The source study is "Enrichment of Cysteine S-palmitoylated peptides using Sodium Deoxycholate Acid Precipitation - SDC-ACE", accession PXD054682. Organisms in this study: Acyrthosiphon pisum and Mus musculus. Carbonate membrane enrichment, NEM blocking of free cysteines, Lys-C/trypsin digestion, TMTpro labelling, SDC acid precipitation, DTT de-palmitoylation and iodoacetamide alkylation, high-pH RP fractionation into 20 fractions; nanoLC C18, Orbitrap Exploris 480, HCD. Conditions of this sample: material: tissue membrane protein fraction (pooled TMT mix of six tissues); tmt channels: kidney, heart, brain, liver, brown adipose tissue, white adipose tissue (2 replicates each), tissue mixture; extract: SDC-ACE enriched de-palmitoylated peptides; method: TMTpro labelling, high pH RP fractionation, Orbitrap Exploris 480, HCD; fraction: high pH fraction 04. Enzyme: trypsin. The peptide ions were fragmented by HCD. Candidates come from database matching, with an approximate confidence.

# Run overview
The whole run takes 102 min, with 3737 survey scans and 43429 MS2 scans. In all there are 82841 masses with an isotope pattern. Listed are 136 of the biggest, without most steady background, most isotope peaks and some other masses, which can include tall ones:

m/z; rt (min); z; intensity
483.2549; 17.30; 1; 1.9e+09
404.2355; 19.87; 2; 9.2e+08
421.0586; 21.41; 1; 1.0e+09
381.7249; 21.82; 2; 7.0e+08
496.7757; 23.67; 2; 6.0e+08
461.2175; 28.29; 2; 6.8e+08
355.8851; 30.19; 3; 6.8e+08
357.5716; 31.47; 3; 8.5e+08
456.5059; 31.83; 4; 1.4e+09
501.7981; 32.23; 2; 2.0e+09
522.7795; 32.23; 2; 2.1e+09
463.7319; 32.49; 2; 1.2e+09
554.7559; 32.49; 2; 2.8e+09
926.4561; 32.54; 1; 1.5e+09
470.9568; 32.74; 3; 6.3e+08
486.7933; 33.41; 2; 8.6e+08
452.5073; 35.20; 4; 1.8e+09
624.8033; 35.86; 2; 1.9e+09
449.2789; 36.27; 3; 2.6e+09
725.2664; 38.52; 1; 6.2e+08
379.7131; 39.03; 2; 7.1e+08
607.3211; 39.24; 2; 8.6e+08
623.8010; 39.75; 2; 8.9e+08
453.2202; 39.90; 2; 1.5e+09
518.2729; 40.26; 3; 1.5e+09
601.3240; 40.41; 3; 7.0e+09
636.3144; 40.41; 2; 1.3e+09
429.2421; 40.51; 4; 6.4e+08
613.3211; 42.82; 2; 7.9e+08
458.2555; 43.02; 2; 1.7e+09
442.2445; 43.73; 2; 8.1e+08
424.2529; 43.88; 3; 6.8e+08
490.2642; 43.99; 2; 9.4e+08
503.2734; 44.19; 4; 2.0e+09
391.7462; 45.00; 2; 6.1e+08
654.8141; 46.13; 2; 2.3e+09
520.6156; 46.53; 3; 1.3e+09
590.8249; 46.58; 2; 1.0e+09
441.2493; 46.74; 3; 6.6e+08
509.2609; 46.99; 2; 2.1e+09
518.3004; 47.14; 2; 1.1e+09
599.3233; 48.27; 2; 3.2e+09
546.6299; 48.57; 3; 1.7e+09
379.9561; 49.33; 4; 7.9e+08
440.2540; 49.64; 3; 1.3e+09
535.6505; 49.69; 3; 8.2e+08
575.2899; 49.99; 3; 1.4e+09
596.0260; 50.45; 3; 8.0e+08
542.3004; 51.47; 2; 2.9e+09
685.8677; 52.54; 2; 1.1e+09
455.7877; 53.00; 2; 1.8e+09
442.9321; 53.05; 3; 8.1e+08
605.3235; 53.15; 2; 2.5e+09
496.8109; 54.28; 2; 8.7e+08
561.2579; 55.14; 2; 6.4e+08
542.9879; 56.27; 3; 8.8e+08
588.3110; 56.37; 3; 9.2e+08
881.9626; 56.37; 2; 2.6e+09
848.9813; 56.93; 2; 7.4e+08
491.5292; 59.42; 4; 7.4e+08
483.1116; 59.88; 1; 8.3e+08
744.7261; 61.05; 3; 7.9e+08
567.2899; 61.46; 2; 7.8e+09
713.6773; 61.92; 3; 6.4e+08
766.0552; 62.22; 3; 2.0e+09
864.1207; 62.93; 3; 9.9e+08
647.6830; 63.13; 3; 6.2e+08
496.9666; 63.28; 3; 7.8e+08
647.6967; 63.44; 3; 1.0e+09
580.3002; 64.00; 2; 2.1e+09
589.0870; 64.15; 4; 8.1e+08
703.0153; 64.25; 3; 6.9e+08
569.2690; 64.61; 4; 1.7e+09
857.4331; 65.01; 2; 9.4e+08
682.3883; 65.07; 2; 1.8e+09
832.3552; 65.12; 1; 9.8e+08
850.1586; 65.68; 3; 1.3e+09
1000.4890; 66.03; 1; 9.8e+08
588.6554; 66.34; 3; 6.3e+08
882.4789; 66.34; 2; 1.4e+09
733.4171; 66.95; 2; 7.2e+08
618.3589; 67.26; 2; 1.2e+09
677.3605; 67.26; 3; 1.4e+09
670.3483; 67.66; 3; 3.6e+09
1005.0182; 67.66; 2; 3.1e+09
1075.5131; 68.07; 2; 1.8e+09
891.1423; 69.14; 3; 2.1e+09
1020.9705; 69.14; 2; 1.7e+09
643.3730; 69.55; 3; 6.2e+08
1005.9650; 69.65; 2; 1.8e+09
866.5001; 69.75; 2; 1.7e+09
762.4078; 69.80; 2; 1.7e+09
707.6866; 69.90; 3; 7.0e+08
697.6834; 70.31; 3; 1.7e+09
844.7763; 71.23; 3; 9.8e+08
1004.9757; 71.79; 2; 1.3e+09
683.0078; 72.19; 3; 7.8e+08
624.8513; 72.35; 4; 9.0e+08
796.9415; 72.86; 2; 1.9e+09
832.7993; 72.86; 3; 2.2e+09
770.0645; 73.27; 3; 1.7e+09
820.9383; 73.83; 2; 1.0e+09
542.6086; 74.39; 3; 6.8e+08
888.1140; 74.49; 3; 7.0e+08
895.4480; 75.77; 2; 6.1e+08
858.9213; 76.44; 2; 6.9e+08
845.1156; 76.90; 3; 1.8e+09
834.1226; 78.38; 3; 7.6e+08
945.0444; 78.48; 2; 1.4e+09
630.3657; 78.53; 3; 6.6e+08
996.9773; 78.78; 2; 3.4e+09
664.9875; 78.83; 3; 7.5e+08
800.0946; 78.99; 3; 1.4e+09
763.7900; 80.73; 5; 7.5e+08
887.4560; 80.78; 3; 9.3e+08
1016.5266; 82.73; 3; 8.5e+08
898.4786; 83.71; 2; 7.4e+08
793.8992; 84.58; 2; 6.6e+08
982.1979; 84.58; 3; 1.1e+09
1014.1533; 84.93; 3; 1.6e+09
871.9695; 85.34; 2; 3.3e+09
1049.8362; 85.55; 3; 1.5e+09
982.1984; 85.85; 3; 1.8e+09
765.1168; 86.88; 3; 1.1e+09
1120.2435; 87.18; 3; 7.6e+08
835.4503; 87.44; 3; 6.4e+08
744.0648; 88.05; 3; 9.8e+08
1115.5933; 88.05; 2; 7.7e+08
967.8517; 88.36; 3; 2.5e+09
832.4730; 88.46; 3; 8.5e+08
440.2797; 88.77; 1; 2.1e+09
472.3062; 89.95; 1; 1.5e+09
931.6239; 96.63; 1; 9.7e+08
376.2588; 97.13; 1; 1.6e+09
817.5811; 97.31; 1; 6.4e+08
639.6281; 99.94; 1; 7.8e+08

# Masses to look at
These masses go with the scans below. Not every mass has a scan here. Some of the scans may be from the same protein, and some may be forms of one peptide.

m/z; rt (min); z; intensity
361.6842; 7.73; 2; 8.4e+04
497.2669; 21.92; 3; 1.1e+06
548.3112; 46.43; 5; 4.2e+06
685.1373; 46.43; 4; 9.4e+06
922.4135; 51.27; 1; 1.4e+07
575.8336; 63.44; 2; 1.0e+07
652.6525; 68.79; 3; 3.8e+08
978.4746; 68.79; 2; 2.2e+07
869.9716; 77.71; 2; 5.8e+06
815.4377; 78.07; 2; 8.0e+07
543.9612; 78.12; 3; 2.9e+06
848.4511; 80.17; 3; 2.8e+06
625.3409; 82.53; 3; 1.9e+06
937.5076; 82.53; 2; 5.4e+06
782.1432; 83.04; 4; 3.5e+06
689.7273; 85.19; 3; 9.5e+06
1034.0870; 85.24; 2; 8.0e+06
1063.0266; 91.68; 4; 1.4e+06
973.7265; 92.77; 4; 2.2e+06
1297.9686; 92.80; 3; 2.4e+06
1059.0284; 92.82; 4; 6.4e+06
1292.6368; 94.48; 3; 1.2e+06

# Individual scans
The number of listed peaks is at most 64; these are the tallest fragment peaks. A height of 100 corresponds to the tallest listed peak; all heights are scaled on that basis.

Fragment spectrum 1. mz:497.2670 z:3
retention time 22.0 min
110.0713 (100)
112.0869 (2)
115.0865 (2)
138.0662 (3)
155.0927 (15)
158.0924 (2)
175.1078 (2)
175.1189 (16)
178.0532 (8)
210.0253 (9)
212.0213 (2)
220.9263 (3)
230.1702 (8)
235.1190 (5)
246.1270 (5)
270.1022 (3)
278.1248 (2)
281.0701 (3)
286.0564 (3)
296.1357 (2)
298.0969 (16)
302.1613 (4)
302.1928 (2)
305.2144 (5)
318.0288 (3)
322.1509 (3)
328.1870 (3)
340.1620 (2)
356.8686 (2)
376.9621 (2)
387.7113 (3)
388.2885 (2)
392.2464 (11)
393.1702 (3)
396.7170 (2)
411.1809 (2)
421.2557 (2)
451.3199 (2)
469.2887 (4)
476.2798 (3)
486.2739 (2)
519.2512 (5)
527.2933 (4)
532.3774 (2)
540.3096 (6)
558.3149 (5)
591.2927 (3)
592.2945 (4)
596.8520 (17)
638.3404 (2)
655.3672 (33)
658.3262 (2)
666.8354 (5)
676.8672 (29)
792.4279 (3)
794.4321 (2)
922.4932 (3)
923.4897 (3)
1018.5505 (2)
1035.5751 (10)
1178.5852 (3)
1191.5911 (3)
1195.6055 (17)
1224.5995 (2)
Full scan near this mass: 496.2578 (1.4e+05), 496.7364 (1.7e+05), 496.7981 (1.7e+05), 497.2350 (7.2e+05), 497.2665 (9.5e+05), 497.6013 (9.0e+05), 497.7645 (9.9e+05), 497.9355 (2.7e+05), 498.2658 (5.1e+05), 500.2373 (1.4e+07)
Assignments: 110.0713 immonium H; 676.8672 y_8 2+; 596.8520 y_7 2+; 175.1189 y_1; 298.0969 b_2; 540.3096 y_6 2+; 305.2144 tag ion; 519.2512 y_4; 393.1702 b_3-H2O; 270.1022 a_2; 476.2798 y_5 2+; 411.1809 b_3; 112.0869 immonium R-NH3; 486.2739 b_5 2+; 158.0924 y_1-NH3
Likeliest peptide: HC[+57.0215]IQK[+304.2071]SQER
Confidence in the match: 99%
Other candidates: none
Source protein: Argininosuccinate synthase (Ass1, P16460)

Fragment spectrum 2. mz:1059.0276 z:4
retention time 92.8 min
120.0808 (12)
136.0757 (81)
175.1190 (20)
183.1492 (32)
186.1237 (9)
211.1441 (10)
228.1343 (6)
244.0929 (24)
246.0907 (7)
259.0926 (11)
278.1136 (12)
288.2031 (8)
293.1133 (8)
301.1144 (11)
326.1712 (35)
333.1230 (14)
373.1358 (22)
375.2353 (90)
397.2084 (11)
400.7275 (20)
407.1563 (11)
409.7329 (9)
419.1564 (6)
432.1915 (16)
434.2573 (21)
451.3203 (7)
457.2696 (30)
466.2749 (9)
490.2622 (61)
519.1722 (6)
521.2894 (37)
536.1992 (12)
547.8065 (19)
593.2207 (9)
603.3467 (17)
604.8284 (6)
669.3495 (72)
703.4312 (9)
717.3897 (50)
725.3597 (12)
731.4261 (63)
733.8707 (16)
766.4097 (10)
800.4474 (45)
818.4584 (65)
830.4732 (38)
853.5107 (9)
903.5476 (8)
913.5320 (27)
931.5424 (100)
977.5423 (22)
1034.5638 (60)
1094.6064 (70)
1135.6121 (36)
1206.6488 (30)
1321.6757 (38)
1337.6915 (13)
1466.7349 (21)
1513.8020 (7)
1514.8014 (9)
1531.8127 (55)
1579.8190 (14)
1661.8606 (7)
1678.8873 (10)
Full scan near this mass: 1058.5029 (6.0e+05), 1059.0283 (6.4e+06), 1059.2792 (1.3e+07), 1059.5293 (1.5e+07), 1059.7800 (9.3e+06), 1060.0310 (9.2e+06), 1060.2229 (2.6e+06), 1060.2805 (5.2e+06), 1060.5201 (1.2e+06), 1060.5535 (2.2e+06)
Assignments: 931.5424 b_6; 375.2353 y_3; 136.0757 immonium Y; 1094.6064 b_7; 818.4584 b_5; 731.4261 b_4; 490.2622 y_4; 1034.5638 y_9; 1531.8127 y_14; 717.3897 y_6; 800.4474 b_5-H2O; 830.4732 y_7; 1321.6757 y_12; 521.2894 b_2; 1135.6121 y_10; 326.1712 int(PID); 183.1492 int(PL-CO); 1206.6488 y_11; 913.5320 b_6-H2O; 244.0929 int(NE); 373.1358 int(NEE); 977.5423 y_8; 1466.7349 b_10; 434.2573 b_1; 175.1190 y_1; 603.3467 y_5; 432.1915 int(VSMN); 333.1230 int(SMN); 1579.8190 b_11; 1337.6915 b_9; 536.1992 int(YNEE); 278.1136 int(YN); 120.0808 immonium F; 407.1563 int(YNE); 301.1144 int(QGD); 397.2084 int(PIDA); 259.0926 int(EE); 211.1441 int(PL); 766.4097 y_14 2+; 1678.8873 b_12; 703.4312 a_4; 1514.8014 y_14-H2O isotope; 288.2031 y_2; 903.5476 a_6; 293.1133 int(YE); 246.0907 int(MN); 1661.8606 b_12-NH3; 1513.8020 y_14-H2O; 228.1343 int(VQ)
Likeliest peptide: [+304.2071]-ESPLSLYNEELVSMNVQGDYEPIDATGFININ[+0.9840]SLR
Confidence in the match: 99%
Other candidates: none
Source protein: Argininosuccinate synthase (Ass1, P16460)

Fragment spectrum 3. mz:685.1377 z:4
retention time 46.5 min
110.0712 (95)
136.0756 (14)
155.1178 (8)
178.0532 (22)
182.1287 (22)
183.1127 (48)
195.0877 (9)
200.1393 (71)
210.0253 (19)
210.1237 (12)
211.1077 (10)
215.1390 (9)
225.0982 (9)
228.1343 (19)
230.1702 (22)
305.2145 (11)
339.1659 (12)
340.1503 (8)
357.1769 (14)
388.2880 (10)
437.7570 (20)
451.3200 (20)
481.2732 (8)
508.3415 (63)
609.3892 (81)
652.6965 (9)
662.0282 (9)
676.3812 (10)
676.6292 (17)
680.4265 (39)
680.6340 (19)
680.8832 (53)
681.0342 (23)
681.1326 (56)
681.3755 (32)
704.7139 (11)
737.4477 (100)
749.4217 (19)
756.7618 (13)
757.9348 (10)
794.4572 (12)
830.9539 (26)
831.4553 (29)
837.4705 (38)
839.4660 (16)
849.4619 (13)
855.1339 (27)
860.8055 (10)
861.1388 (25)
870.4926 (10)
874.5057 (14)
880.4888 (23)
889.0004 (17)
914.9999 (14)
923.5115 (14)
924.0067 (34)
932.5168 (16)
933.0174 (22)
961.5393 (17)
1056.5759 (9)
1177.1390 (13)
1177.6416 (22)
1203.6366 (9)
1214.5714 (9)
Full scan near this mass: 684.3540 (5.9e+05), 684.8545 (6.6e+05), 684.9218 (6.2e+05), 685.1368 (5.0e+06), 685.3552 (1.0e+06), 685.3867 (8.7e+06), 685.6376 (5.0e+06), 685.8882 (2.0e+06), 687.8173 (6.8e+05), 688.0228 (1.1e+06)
Assignments: 737.4477 y_5; 110.0712 immonium H; 609.3892 y_3; 200.1393 a_2; 508.3415 y_2; 681.1326 parent-NH3 4+ isotope; 680.8832 parent-NH3 4+; 680.4265 y_4; 837.4705 y_18 3+; 924.0067 b_14-NH3 2+; 831.4553 b_12-NH3 2+ isotope; 830.9539 b_12-NH3 2+; 880.4888 b_13-NH3 2+; 933.0174 b_14 2+ isotope; 437.7570 y_6 2+; 451.3200 y_1; 228.1343 b_2; 680.6340 parent-H2O 4+; 749.4217 b_11-NH3 2+; 889.0004 b_13 2+; 961.5393 y_7; 839.4660 b_12 2+; 932.5168 b_14 2+; 136.0756 immonium Y; 923.5115 b_14-H2O 2+; 357.1769 b_3; 874.5057 y_6; 756.7618 y_16 3+; 339.1659 b_3-H2O; 210.1237 b_2-H2O; 794.4572 y_17 3+; 305.2145 tag ion; 211.1077 b_2-NH3; 870.4926 y_19 3+; 757.9348 b_11 2+; 225.0982 int(SH); 195.0877 int(HG); 340.1503 b_3-NH3; 481.2732 y_7 2+
Likeliest peptide: QVEIAQREGAK[+304.2071]YVSHGATGK[+304.2071]
Confidence in the match: 99%
Other candidates: none
Source protein: Argininosuccinate synthase (Ass1, P16460)

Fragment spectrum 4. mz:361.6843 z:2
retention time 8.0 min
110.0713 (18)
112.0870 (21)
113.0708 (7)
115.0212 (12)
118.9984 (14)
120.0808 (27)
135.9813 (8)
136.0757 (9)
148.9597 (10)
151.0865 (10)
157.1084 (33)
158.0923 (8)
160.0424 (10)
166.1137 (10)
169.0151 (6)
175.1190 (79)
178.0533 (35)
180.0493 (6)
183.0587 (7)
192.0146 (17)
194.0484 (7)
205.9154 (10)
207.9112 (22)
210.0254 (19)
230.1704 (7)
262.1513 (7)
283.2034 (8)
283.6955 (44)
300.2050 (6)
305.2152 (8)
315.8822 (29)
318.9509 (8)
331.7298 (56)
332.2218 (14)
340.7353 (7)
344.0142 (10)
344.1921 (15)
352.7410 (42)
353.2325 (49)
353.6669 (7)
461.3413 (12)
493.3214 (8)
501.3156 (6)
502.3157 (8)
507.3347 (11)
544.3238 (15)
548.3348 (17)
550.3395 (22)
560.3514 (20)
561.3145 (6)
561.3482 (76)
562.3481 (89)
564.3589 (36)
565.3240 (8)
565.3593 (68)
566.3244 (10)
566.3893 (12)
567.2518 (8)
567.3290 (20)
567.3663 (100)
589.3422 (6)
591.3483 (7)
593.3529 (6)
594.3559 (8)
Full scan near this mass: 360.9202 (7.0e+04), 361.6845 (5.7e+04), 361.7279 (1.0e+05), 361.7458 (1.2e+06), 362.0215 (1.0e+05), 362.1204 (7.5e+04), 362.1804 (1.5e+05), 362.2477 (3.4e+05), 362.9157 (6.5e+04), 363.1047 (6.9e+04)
Assignments: -
Likeliest peptide: none found

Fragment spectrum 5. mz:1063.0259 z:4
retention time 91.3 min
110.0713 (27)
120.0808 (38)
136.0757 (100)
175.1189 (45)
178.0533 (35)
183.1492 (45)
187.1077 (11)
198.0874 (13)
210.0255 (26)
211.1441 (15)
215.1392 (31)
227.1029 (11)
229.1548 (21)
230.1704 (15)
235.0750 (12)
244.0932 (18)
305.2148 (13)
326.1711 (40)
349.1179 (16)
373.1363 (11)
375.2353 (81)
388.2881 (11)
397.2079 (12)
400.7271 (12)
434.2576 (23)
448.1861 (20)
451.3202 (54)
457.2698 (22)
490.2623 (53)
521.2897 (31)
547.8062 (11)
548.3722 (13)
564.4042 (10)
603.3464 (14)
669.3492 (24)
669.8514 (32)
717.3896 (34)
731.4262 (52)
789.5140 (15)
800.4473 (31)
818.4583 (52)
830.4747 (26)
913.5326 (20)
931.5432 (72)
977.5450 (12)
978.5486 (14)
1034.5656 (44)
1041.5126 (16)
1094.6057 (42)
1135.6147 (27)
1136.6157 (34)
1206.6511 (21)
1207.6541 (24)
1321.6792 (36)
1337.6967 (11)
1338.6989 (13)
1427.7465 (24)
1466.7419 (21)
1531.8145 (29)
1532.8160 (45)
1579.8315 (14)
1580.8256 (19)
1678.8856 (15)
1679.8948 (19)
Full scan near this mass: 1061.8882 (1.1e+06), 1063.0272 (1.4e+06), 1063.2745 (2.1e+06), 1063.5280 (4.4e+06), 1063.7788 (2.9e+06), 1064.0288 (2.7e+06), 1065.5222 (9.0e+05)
Against scan 2, the neutral mass is about 15.99 Da heavier. The peaks in common include that scan's y_6, y_7, y_8, y_9, y_10, y_11, y_12 and y_14.
Assignments: 136.0757 immonium Y; 375.2353 y_3; 931.5432 b_6; 490.2623 y_4; 818.4583 b_5; 731.4262 b_4; 1532.8160 y_14 isotope; 175.1189 y_1; 183.1492 int(PL-CO); 1034.5656 y_9; 1094.6057 b_7; 326.1711 int(PID); 120.0808 immonium F; 1321.6792 y_12; 717.3896 y_6; 1136.6157 y_10 isotope; 800.4473 b_5-H2O; 521.2897 b_2; 1531.8145 y_14; 1135.6147 y_10; 830.4747 y_7; 1207.6541 y_11 isotope; 434.2576 b_1; 1466.7419 b_10; 1206.6511 y_11; 448.1861 int(VSM[+15.9949]N); 913.5326 b_6-H2O; 1679.8948 b_12 isotope; 1580.8256 b_11 isotope; 244.0932 int(NE); 349.1179 int(SM[+15.9949]N); 211.1441 int(PL); 1678.8856 b_12; 603.3464 y_5; 1579.8315 b_11; 978.5486 y_8 isotope; 305.2148 tag ion; 1338.6989 b_9 isotope; 397.2079 int(PIDA); 977.5450 y_8; 235.0750 int(SM[+15.9949]); 373.1363 int(NEE); 227.1029 int(EP); 187.1077 int(VS); 1337.6967 b_9
Likeliest peptide: [+304.2071]-ESPLSLYNEELVSM[+15.9949]NVQGDYEPIDATGFININ[+0.9840]SLR
Confidence in the match: 98%
Other candidates: none
Source protein: Argininosuccinate synthase (Ass1, P16460)

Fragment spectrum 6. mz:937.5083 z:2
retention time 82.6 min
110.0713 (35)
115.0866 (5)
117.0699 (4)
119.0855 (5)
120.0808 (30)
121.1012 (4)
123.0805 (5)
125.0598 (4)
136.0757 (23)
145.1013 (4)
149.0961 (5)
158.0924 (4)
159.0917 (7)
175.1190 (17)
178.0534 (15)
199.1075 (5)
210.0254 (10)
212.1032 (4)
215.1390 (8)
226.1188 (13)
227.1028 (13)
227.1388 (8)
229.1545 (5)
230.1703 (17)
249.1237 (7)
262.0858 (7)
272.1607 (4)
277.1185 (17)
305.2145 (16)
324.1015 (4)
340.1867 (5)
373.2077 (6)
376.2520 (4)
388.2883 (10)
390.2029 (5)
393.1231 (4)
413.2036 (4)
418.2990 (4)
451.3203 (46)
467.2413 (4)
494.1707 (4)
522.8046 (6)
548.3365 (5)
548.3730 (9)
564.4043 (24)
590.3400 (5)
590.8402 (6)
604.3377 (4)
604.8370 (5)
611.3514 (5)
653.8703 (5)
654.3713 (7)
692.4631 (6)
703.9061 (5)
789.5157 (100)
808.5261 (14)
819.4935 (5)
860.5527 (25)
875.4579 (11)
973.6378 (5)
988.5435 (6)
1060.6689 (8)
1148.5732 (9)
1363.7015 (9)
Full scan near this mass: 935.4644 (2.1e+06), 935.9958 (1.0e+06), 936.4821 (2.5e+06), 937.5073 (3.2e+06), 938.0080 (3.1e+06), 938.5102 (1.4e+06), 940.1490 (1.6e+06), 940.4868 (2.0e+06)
Assignments: 789.5157 y_4; 451.3203 y_1; 120.0808 immonium F; 860.5527 y_5; 564.4043 y_2; 136.0757 immonium Y; 277.1185 b_2; 305.2145 tag ion; 226.1188 int(PQ); 1060.6689 y_7; 215.1390 int(LT); 262.0858 int(TC[+57.0215]); 249.1237 a_2; 692.4631 y_3; 973.6378 y_6; 390.2029 b_3; 272.1607 int(SLA); 324.1015 int(C[+57.0215]Y)
Likeliest peptide: FELTC[+57.0215]YSLAPQIK[+304.2071]
Confidence in the match: 99%
Other candidates: none
Source protein: Argininosuccinate synthase (Ass1, P16460)

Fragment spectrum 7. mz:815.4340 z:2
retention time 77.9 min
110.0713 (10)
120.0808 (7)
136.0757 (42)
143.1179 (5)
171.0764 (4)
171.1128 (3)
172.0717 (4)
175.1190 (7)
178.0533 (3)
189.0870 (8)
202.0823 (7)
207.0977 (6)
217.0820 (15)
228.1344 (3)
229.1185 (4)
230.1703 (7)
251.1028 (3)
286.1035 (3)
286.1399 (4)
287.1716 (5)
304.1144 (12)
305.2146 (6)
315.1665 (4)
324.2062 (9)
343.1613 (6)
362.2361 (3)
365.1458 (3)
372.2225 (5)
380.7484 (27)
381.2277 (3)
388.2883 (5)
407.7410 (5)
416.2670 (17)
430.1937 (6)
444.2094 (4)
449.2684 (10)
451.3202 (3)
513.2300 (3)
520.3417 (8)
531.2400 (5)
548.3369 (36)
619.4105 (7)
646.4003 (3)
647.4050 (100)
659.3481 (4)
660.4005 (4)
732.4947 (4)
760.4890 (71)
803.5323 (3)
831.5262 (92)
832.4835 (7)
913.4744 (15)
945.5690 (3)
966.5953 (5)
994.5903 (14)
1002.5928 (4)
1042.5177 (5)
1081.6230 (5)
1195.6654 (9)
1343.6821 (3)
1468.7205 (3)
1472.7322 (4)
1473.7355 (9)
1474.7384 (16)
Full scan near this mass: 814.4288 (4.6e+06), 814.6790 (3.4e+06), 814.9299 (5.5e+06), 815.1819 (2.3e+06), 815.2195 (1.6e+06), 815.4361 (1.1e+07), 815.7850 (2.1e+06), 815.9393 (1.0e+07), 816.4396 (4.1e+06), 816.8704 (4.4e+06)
Assignments: 647.4050 b_4; 831.5262 b_6; 760.4890 b_5; 136.0757 immonium Y; 548.3369 b_3; 217.0820 int(DT); 994.5903 b_7; 304.1144 y_3-H2O; 449.2684 b_2; 1195.6654 b_10; 520.3417 a_3; 189.0870 y_2-H2O; 202.0823 int(SGG); 619.4105 a_4; 305.2146 tag ion; 207.0977 y_2; 343.1613 int(GGLD); 966.5953 a_7; 1081.6230 b_8; 531.2400 y_6-H2O; 143.1179 int(GL-CO); 732.4947 a_5; 315.1665 int(SGGL); 229.1185 int(LD); 286.1399 int(GLD); 228.1344 int(GGL); 171.1128 int(GL); 803.5323 a_6; 362.2361 b_1; 365.1458 int(YSGG); 251.1028 int(YS)
Likeliest peptide: [+304.2071]-GSVVLAYSGGLDTS
Confidence in the match: 99%
Other candidates: none
Source protein: Argininosuccinate synthase (Ass1, P16460)

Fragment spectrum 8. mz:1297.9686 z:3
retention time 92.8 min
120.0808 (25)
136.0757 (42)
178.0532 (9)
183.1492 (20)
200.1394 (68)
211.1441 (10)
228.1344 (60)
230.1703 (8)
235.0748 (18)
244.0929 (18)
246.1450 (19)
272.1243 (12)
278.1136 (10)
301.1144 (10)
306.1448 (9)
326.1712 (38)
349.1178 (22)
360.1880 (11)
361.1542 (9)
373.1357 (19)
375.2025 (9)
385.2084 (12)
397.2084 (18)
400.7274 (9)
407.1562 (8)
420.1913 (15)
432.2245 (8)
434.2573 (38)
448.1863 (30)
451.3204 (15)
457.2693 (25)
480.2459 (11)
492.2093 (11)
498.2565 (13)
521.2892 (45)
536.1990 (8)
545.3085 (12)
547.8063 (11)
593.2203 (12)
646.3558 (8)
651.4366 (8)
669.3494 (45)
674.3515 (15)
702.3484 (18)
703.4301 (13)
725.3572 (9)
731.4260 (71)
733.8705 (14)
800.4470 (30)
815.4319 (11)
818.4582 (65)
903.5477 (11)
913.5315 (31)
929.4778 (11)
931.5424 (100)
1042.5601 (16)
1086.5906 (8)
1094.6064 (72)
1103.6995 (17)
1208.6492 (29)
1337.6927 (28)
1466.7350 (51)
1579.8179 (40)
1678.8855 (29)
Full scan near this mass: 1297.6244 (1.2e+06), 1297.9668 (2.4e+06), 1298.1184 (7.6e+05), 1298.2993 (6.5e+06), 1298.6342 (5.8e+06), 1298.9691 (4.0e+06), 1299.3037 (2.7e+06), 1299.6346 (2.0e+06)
Compared with scan 5, this peptide measures about 357.19 Da lighter. Shared peaks include that scan's b_4, b_5, b_6, b_7, b_9, b_10, b_11 and b_12.
Assignments: 931.5424 b_6; 1094.6064 b_7; 731.4260 b_4; 818.4582 b_5; 228.1344 y_2-H2O; 1466.7350 b_10; 521.2892 b_2; 136.0757 immonium Y; 1579.8179 b_11; 434.2573 b_1; 913.5315 b_6-H2O; 800.4470 b_5-H2O; 1678.8855 b_12; 1208.6492 b_8; 1337.6927 b_9; 120.0808 immonium F; 183.1492 int(PL-CO); 246.1450 y_2; 373.1357 int(NEE); 244.0929 int(NE); 703.4301 a_4; 385.2084 int(SPLS); 903.5477 a_6; 360.1880 y_3; 301.1144 int(QGD); 211.1441 int(PL); 278.1136 int(YN); 306.1448 int(TGF); 375.2025 int(FIN); 536.1990 int(YNEE); 432.2245 int(GFIN); 407.1562 int(YNE)
Likeliest peptide: [+304.2071]-ESPLSLYNEELVSMNVQGDYEP[+15.9949]IDATGFININ
Confidence in the match: 90%
Other candidates: none
Source protein: Argininosuccinate synthase (Ass1, P16460)

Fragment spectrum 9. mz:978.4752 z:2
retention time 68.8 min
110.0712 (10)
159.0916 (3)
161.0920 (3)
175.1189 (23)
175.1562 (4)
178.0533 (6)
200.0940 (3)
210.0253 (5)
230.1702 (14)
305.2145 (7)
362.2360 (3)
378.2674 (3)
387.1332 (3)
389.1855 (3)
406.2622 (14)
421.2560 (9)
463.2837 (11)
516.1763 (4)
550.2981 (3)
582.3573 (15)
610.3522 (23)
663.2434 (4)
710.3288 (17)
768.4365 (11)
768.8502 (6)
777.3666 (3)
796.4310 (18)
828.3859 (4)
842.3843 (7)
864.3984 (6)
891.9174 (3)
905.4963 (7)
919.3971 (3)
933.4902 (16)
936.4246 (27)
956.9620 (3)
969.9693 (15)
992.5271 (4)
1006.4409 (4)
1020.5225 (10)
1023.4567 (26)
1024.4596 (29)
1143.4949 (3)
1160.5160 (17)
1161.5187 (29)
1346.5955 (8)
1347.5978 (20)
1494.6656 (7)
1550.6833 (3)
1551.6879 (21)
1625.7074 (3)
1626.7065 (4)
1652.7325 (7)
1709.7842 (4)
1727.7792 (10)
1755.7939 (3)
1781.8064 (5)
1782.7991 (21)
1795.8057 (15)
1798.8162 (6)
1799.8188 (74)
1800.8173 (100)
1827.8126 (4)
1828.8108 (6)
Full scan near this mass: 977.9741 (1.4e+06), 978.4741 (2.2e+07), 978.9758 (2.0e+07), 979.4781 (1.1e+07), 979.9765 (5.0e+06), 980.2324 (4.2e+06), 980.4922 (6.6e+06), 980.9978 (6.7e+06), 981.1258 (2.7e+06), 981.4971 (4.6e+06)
Assignments: 1024.4596 y_8 isotope; 936.4246 y_7; 1023.4567 y_8; 610.3522 b_3; 175.1189 y_1; 796.4310 b_4; 1160.5160 y_9; 710.3288 y_5; 933.4902 b_5; 582.3573 a_3; 969.9693 parent-NH3 2+; 406.2622 b_1; 768.4365 a_4; 463.2837 b_2; 1020.5225 b_6; 110.0712 immonium H; 421.2560 y_3; 1346.5955 y_10; 305.2145 tag ion; 905.4963 a_5; 992.5271 a_6; 516.1763 int(PEC[+57.0215]E); 663.2434 int(PEC[+57.0215]EF); 159.0916 immonium W; 919.3971 y_7-NH3; 378.2674 a_1; 1550.6833 y_12; 1143.4949 y_9-NH3; 387.1332 int(PEC[+57.0215]); 550.2981 y_4
Likeliest peptide: [+304.2071]-TGFWHSPEC[+57.0215]EFVR
Confidence in the match: 99%
Other candidates: none
Source protein: Argininosuccinate synthase (Ass1, P16460)

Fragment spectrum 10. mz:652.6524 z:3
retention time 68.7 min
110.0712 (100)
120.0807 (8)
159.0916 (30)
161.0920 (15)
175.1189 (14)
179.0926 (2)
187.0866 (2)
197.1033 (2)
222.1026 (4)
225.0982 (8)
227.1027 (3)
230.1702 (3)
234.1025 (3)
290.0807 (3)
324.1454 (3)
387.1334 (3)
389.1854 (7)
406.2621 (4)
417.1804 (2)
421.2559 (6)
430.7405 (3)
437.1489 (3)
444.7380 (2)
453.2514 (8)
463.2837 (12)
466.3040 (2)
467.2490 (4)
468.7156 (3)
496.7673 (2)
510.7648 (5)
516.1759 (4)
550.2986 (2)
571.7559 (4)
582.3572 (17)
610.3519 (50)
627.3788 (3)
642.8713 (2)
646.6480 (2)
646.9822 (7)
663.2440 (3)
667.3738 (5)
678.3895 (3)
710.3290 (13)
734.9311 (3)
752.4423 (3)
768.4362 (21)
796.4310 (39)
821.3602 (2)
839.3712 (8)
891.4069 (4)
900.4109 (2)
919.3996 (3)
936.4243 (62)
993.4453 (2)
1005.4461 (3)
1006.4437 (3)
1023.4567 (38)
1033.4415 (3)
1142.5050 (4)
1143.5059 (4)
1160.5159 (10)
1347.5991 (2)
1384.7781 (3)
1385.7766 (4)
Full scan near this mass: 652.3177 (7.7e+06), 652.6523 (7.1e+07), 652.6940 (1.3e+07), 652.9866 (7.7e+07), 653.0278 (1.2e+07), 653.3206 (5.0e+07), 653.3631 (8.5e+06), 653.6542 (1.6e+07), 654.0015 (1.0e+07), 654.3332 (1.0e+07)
The same neutral mass as scan 9, in a different charge state and at about the same time. Shared peaks include scan 9's b_4, y_1, y_3, y_4, y_5, y_7, y_8 and y_9.
Assignments: 110.0712 immonium H; 936.4243 y_7; 610.3519 b_3; 796.4310 b_4; 1023.4567 y_8; 159.0916 immonium W; 768.4362 a_4; 582.3572 a_3; 175.1189 y_1; 710.3290 y_5; 463.2837 b_2; 1160.5159 y_9; 120.0807 immonium F; 839.3712 y_6; 225.0982 int(HS); 646.9822 parent-NH3 3+; 421.2559 y_3; 510.7648 b_6 2+; 467.2490 b_5 2+; 516.1759 int(PEC[+57.0215]E); 406.2621 b_1; 1143.5059 y_9-H2O isotope; 571.7559 y_9-H2O 2+; 1142.5050 y_9-H2O; 1006.4437 y_8-H2O isotope; 919.3996 y_7-NH3; 663.2440 int(PEC[+57.0215]EF); 1005.4461 y_8-H2O; 324.1454 int(WH); 468.7156 y_7 2+; 387.1334 int(PEC[+57.0215]); 290.0807 int(EC[+57.0215]); 437.1489 int(C[+57.0215]EF); 227.1027 int(PE); 550.2986 y_4; 821.3602 y_6-H2O; 197.1033 int(HS-CO); 646.6480 parent-H2O 3+
Likeliest peptide: [+304.2071]-TGFWHSPEC[+57.0215]EFVR
Confidence in the match: 99%
Other candidates: none
Source protein: Argininosuccinate synthase (Ass1, P16460)

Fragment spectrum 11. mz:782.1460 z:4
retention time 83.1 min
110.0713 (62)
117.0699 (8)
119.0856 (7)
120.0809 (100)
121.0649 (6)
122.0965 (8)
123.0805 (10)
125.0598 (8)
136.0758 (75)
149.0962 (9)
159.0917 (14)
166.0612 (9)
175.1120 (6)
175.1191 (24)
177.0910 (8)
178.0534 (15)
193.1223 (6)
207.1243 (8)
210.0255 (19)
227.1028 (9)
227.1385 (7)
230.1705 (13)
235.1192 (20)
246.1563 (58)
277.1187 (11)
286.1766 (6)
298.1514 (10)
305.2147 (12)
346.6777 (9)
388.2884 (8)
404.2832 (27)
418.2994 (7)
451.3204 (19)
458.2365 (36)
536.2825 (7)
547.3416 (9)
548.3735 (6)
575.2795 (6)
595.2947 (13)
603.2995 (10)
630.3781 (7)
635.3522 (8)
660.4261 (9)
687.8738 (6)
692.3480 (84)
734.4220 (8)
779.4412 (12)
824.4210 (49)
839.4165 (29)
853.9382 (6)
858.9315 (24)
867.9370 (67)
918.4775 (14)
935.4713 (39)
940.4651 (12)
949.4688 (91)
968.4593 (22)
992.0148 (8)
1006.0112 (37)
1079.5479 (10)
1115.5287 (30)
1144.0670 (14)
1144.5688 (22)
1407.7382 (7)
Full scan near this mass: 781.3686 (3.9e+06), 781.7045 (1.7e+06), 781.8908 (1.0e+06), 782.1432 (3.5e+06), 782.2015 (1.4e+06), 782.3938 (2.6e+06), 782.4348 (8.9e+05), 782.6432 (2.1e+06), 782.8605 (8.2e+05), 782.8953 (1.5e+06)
Assignments: 120.0809 immonium F; 949.4688 b_14 2+; 692.3480 y_6; 136.0758 immonium Y; 867.9370 b_13 2+; 110.0713 immonium H; 246.1563 y_2; 824.4210 b_12 2+; 1006.0112 b_15 2+; 458.2365 y_4; 1115.5287 y_9; 839.4165 y_7; 858.9315 b_13-H2O 2+; 175.1191 y_1; 1144.5688 b_17 2+ isotope; 968.4593 y_8; 235.1192 int(PH); 1144.0670 b_17 2+; 595.2947 y_5; 940.4651 b_14-H2O 2+; 305.2147 tag ion; 277.1187 int(FE); 1079.5479 b_16 2+; 298.1514 y_5 2+; 346.6777 y_6 2+; 660.4261 b_3; 547.3416 b_2; 227.1028 int(PE); 207.1243 int(PH-CO); 418.2994 b_1; 687.8738 b_9 2+
Likeliest peptide: [+304.2071]-LELC[+57.0215]ATRPEGTDSYIFEFPHPDAR
Confidence in the match: 90%
Other candidates: none
Source protein: Rho guanine nucleotide exchange factor 17 (Arhgef17, Q80U35)

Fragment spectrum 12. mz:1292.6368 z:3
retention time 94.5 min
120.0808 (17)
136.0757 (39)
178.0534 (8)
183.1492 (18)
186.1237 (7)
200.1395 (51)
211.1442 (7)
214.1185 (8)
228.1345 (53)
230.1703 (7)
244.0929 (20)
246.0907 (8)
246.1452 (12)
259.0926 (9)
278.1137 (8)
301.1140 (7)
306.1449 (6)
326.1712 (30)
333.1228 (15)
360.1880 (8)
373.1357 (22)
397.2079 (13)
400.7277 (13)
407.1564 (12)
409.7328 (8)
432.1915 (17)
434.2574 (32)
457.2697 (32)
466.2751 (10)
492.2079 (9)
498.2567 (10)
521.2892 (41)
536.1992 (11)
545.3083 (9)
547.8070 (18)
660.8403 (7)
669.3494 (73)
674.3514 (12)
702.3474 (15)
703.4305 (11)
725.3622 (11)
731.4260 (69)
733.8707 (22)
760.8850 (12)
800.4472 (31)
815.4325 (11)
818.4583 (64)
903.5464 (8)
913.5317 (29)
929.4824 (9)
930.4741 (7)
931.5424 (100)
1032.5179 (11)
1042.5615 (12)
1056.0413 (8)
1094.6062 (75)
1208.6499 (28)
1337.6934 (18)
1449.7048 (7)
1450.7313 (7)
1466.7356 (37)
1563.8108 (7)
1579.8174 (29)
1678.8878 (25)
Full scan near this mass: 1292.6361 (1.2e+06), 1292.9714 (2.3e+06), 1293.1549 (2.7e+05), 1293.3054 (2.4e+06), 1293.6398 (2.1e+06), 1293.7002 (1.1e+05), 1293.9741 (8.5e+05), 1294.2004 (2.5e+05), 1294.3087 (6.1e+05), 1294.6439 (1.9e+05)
Against scan 8, the neutral mass is about 16.00 Da lighter. The peaks in common include that scan's b_7, b_8, b_9, b_10, b_11, b_12, y_2 and y_3.
Assignments: 931.5424 b_6; 1094.6062 b_7; 731.4260 b_4; 818.4583 b_5; 228.1345 y_2-H2O; 521.2892 b_2; 136.0757 immonium Y; 1466.7356 b_10; 434.2574 b_1; 800.4472 b_5-H2O; 326.1712 int(PID); 913.5317 b_6-H2O; 1579.8174 b_11; 1208.6499 b_8; 1678.8878 b_12; 373.1357 int(NEE); 244.0929 int(NE); 183.1492 int(PL-CO); 1337.6934 b_9; 432.1915 int(VSMN); 120.0808 immonium F; 333.1228 int(SMN); 397.2079 int(PIDA); 246.1452 y_2; 407.1564 int(YNE); 536.1992 int(YNEE); 703.4305 a_4; 498.2567 int(PIDAT); 259.0926 int(EE); 903.5464 a_6; 278.1137 int(YN); 214.1185 int(NV); 360.1880 y_3; 246.0907 int(MN); 186.1237 int(NV-CO); 211.1442 int(PL); 301.1140 int(QGD); 1449.7048 b_10-NH3; 306.1449 int(TGF)
Likeliest peptide: [+304.2071]-ESPLSLYNEELVSMNVQGDYEPIDATGFININ
Confidence in the match: 65%
Other candidates: [+304.2071]-ESPLSLYNEELVSMNVQGYDEPIDATGFININ, probability 25%
The peaks leave doubt about the order of one residue pair.
Source protein: Argininosuccinate synthase (Ass1, P16460), if the peptide is right

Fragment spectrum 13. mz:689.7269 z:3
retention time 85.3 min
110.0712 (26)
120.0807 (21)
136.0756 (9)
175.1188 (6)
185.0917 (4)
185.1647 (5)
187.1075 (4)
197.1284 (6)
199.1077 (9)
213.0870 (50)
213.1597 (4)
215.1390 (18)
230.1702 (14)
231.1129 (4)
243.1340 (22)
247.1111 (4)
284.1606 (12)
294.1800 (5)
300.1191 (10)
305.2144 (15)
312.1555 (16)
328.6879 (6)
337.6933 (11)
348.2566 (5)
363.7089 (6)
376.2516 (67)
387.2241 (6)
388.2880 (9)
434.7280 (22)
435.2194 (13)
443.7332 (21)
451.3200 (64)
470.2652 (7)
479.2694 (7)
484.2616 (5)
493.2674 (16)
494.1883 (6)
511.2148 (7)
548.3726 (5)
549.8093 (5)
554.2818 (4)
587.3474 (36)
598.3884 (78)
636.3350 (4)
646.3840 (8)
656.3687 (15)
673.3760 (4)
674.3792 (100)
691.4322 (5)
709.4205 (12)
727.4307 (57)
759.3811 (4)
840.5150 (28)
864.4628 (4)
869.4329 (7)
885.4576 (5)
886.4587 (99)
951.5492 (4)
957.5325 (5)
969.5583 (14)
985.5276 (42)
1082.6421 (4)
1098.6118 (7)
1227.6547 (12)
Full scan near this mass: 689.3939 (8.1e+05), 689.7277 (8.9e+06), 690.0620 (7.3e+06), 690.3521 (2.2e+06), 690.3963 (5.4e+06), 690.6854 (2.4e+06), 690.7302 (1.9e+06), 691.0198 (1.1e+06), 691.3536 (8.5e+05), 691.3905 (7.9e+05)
Assignments: 674.3792 b_4; 886.4587 b_6; 598.3884 y_2; 376.2516 b_1; 451.3200 y_1; 727.4307 y_3; 213.0870 int(PD); 985.5276 b_7; 587.3474 b_3; 840.5150 y_4; 243.1340 int(LE); 120.0807 immonium F; 215.1390 int(LE-CO); 312.1555 int(PDV); 656.3687 b_4-H2O; 305.2144 tag ion; 969.5583 y_5; 709.4205 y_3-H2O; 1227.6547 b_9; 300.1191 int(SPD); 646.3840 a_4; 1098.6118 b_8; 869.4329 b_6-NH3; 511.2148 int(PNSPD); 348.2566 a_1; 957.5325 a_7; 185.1647 int(VL-CO); 185.0917 int(SP); 1082.6421 y_6; 951.5492 y_5-H2O; 554.2818 int(PDVLE); 213.1597 int(VL)
Likeliest peptide: [+304.2071]-APNSPDVLEIEFK[+304.2071]
Confidence in the match: 99%
Other candidates: none
Source protein: Argininosuccinate synthase (Ass1, P16460)

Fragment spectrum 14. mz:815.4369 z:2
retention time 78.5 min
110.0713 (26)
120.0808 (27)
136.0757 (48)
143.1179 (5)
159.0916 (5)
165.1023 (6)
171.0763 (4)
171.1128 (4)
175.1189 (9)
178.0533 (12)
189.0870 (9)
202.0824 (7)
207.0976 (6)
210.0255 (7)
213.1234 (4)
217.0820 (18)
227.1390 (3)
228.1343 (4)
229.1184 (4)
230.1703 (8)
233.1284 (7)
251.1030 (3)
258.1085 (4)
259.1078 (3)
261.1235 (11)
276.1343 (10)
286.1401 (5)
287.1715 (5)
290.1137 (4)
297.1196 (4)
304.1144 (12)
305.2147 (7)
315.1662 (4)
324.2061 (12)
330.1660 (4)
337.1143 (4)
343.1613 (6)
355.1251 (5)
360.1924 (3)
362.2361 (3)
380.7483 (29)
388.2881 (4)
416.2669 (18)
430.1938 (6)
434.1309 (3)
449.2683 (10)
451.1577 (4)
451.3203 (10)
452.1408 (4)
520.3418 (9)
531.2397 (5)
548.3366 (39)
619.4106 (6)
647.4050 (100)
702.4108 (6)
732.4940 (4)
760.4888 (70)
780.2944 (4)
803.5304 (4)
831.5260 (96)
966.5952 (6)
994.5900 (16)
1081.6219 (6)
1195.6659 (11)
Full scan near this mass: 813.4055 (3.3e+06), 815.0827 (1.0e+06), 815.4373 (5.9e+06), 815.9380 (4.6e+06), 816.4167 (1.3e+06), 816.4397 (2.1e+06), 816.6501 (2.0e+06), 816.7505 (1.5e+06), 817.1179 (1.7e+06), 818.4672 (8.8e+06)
The same precursor as scan 7. The peaks in common include that scan's b_3, b_4, b_5, b_6, b_7, b_8, b_10 and y_2.
Assignments: 647.4050 b_4; 831.5260 b_6; 760.4888 b_5; 136.0757 immonium Y; 548.3366 b_3; 217.0820 int(DT); 994.5900 b_7; 304.1144 y_3-H2O; 1195.6659 b_10; 449.2683 b_2; 189.0870 y_2-H2O; 520.3418 a_3; 202.0824 int(SGG); 305.2147 tag ion; 1081.6219 b_8; 343.1613 int(GGLD); 619.4106 a_4; 207.0976 y_2; 966.5952 a_7; 143.1179 int(GL-CO); 286.1401 int(GLD); 531.2397 y_6-H2O; 315.1662 int(SGGL); 171.1128 int(GL); 229.1184 int(LD); 803.5304 a_6; 228.1343 int(GGL); 330.1660 int(LDT); 732.4940 a_5; 251.1030 int(YS); 362.2361 b_1
Likeliest peptide: [+304.2071]-GSVVLAYSGGLDTS
Confidence in the match: 99%
Other candidates: none
Source protein: Argininosuccinate synthase (Ass1, P16460)

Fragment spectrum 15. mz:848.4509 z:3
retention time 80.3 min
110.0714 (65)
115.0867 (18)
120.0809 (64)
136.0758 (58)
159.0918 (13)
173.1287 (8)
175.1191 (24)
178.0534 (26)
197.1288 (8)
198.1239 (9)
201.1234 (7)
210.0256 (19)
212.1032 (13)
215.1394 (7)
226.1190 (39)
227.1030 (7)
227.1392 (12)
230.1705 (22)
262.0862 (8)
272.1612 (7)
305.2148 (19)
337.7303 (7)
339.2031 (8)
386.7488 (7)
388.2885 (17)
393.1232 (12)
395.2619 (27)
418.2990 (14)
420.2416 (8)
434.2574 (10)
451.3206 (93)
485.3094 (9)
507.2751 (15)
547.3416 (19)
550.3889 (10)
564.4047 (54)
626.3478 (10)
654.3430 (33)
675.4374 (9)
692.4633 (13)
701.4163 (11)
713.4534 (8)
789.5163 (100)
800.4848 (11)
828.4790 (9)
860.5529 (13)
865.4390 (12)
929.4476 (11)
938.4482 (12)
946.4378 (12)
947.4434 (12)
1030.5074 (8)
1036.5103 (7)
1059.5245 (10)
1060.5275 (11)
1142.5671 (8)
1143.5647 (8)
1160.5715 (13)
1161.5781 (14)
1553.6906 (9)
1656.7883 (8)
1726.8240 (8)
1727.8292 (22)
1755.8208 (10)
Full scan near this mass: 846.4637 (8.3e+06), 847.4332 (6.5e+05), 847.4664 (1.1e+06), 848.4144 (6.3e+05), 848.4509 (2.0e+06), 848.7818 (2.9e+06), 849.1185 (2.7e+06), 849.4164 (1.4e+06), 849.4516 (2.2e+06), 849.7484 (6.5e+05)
Compared with scan 6, the neutral mass is about 669.33 Da heavier. Recurring here: scan 6's y_1, y_2, y_3, y_4 and y_5. Shifted by that mass: scan 6's b_2 to 946.4378 (b_8 here), b_3 to 1059.5245 (b_9 here).
Assignments: 789.5163 y_4; 451.3206 y_1; 120.0809 immonium F; 136.0758 immonium Y; 564.4047 y_2; 226.1190 int(PQ); 395.2619 y_4 2+; 305.2148 tag ion; 1161.5781 b_10 isotope; 692.4633 y_3; 1160.5715 b_10; 860.5529 y_5; 947.4434 b_8 isotope; 946.4378 b_8; 1060.5275 b_9 isotope; 1059.5245 b_9; 675.4374 y_3-NH3; 198.1239 int(PQ-CO); 1143.5647 b_10-H2O isotope; 339.2031 int(PQI); 173.1287 int(SL-CO); 1142.5671 b_10-H2O; 197.1288 int(LT-H2O); 262.0862 int(TC[+57.0215]); 272.1612 int(SLA); 386.7488 y_4-NH3 2+; 215.1394 int(LT); 201.1234 int(SL)
Likeliest peptide: GNDQVRFELTC[+57.0215]YSLAPQIK[+304.2071]
Confidence in the match: 90%
Other candidates: none
Source protein: Argininosuccinate synthase (Ass1, P16460)

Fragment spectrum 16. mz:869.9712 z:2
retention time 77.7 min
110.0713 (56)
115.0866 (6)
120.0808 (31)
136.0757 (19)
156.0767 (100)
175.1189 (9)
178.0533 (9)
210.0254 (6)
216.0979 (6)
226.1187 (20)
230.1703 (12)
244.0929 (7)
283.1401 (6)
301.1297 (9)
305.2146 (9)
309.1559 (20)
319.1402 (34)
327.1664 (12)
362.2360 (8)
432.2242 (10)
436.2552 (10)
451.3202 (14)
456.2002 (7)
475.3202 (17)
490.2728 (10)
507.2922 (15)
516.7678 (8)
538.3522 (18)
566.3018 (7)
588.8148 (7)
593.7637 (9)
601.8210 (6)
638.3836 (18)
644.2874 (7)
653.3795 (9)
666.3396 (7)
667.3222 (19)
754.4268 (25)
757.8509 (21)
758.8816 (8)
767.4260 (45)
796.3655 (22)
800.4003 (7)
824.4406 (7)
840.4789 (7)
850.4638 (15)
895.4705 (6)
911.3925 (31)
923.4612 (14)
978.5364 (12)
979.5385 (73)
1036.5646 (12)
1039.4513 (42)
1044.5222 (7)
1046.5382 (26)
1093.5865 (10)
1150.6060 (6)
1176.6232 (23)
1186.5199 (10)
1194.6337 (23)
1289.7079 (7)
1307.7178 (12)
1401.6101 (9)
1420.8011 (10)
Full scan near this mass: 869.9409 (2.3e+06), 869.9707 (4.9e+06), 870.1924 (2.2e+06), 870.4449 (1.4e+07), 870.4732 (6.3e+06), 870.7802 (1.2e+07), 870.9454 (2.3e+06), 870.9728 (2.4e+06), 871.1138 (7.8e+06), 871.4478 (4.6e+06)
Assignments: 156.0767 y_1; 110.0713 immonium H; 767.4260 b_4; 319.1402 y_2; 1194.6337 b_9; 1176.6232 b_9-H2O; 226.1187 int(PAG); 136.0757 immonium Y; 638.3836 b_3; 475.3202 b_2; 850.4638 b_5-H2O; 327.1664 int(TPAG); 1307.7178 b_10; 1036.5646 b_7; 1420.8011 b_11; 1093.5865 b_8; 432.2242 y_3; 301.1297 y_2-H2O; 305.2146 tag ion; 362.2360 b_1; 1289.7079 b_10-H2O
Likeliest peptide: [+304.2071]-GIYETPAGTILYH
Confidence in the match: 99%
Other candidates: none
Source protein: Argininosuccinate synthase (Ass1, P16460)

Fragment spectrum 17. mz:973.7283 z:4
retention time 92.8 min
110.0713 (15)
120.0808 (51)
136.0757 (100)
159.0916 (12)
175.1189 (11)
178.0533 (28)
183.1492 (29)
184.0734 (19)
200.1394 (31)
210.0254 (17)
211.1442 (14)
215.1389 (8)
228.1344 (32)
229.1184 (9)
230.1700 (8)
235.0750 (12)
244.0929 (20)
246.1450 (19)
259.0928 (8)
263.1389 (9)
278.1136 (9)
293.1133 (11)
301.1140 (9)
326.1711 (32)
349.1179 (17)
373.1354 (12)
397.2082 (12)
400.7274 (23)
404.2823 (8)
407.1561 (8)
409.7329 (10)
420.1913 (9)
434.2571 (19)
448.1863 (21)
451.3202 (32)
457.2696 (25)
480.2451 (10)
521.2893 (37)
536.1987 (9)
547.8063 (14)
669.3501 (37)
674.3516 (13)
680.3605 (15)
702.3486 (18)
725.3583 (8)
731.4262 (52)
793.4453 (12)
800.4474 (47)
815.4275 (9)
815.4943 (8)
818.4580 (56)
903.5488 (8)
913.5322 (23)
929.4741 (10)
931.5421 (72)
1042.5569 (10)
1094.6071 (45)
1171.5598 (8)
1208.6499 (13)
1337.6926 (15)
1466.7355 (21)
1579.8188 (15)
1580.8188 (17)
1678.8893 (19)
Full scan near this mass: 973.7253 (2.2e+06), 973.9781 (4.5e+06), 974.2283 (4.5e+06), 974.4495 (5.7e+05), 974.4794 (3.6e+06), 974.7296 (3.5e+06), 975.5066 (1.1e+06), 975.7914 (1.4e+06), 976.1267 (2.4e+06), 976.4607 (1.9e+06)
The same neutral mass as scan 8, at another charge and at about the same time. Shared peaks include that scan's b_6, b_7, b_8, b_9, b_10, b_11, b_12 and y_2.
Assignments: 136.0757 immonium Y; 931.5421 b_6; 818.4580 b_5; 731.4262 b_4; 120.0808 immonium F; 800.4474 b_5-H2O; 1094.6071 b_7; 521.2893 b_2; 228.1344 y_2-H2O; 183.1492 int(PL-CO); 913.5322 b_6-H2O; 1466.7355 b_10; 244.0929 int(NE); 246.1450 y_2; 434.2571 b_1; 1678.8893 b_12; 1580.8188 b_11 isotope; 1337.6926 b_9; 1579.8188 b_11; 211.1442 int(PL); 1208.6499 b_8; 373.1354 int(NEE); 293.1133 int(YE); 229.1184 y_2-NH3; 301.1140 int(QGD); 278.1136 int(YN); 536.1987 int(YNEE); 259.0928 int(EE); 407.1561 int(YNE); 903.5488 a_6
Likeliest peptide: [+304.2071]-ESPLSLYNEELVSMNVQGDYEP[+15.9949]IDATGFININ
Confidence in the match: 70%
Other candidates: [+304.2071]-ESPLSLYNEELVSM[+15.9949]NVQGDYEPIDATGFININ, probability 20%
The site of the modification is ambiguous.
Source protein: Argininosuccinate synthase (Ass1, P16460)

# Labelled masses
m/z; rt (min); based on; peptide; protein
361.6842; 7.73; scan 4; no label; -
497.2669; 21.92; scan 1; HC[+57.0215]IQK[+304.2071]SQER; Ass1
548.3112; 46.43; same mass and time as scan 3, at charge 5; QVEIAQREGAK[+304.2071]YVSHGATGK[+304.2071]; Ass1
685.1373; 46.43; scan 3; QVEIAQREGAK[+304.2071]YVSHGATGK[+304.2071]; Ass1
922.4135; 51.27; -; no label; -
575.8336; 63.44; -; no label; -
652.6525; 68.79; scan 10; [+304.2071]-TGFWHSPEC[+57.0215]EFVR; Ass1
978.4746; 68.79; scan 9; [+304.2071]-TGFWHSPEC[+57.0215]EFVR; Ass1
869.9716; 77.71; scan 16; [+304.2071]-GIYETPAGTILYH; Ass1
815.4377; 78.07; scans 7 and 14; [+304.2071]-GSVVLAYSGGLDTS; Ass1
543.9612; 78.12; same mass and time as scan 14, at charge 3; [+304.2071]-GSVVLAYSGGLDTS; Ass1
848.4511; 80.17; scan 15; GNDQVRFELTC[+57.0215]YSLAPQIK[+304.2071]; Ass1
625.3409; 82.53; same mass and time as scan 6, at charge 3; FELTC[+57.0215]YSLAPQIK[+304.2071]; Ass1
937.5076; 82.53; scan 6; FELTC[+57.0215]YSLAPQIK[+304.2071]; Ass1
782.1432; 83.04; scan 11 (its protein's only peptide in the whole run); [+304.2071]-LELC[+57.0215]ATRPEGTDSYIFEFPHPDAR; Arhgef17 (rests on one peptide)
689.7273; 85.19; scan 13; [+304.2071]-APNSPDVLEIEFK[+304.2071]; Ass1
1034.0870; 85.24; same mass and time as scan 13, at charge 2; [+304.2071]-APNSPDVLEIEFK[+304.2071]; Ass1
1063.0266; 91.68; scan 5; [+304.2071]-ESPLSLYNEELVSM[+15.9949]NVQGDYEPIDATGFININ[+0.9840]SLR; Ass1
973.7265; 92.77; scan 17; [+304.2071]-ESPLSLYNEELVSMNVQGDYEP[+15.9949]IDATGFININ (site uncertain); Ass1
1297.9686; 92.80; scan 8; [+304.2071]-ESPLSLYNEELVSMNVQGDYEP[+15.9949]IDATGFININ; Ass1
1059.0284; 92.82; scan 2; [+304.2071]-ESPLSLYNEELVSMNVQGDYEPIDATGFININ[+0.9840]SLR; Ass1
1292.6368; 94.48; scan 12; [+304.2071]-ESPLSLYNEELVSMNVQGDYEPIDATGFININ (uncertain); Ass1, if the peptide is right

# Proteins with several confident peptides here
- Scans 1, 2, 3, 5, 6, 7, 8, 9, 10, 13, 14, 15, 16 and 17: 10 peptides of Argininosuccinate synthase (Ass1, P16460). These scans cover residues 5-18, 102-140, 216-228, 280-292, 323-344 and 364-398 of its 412 residues. Scan 12 may belong here too.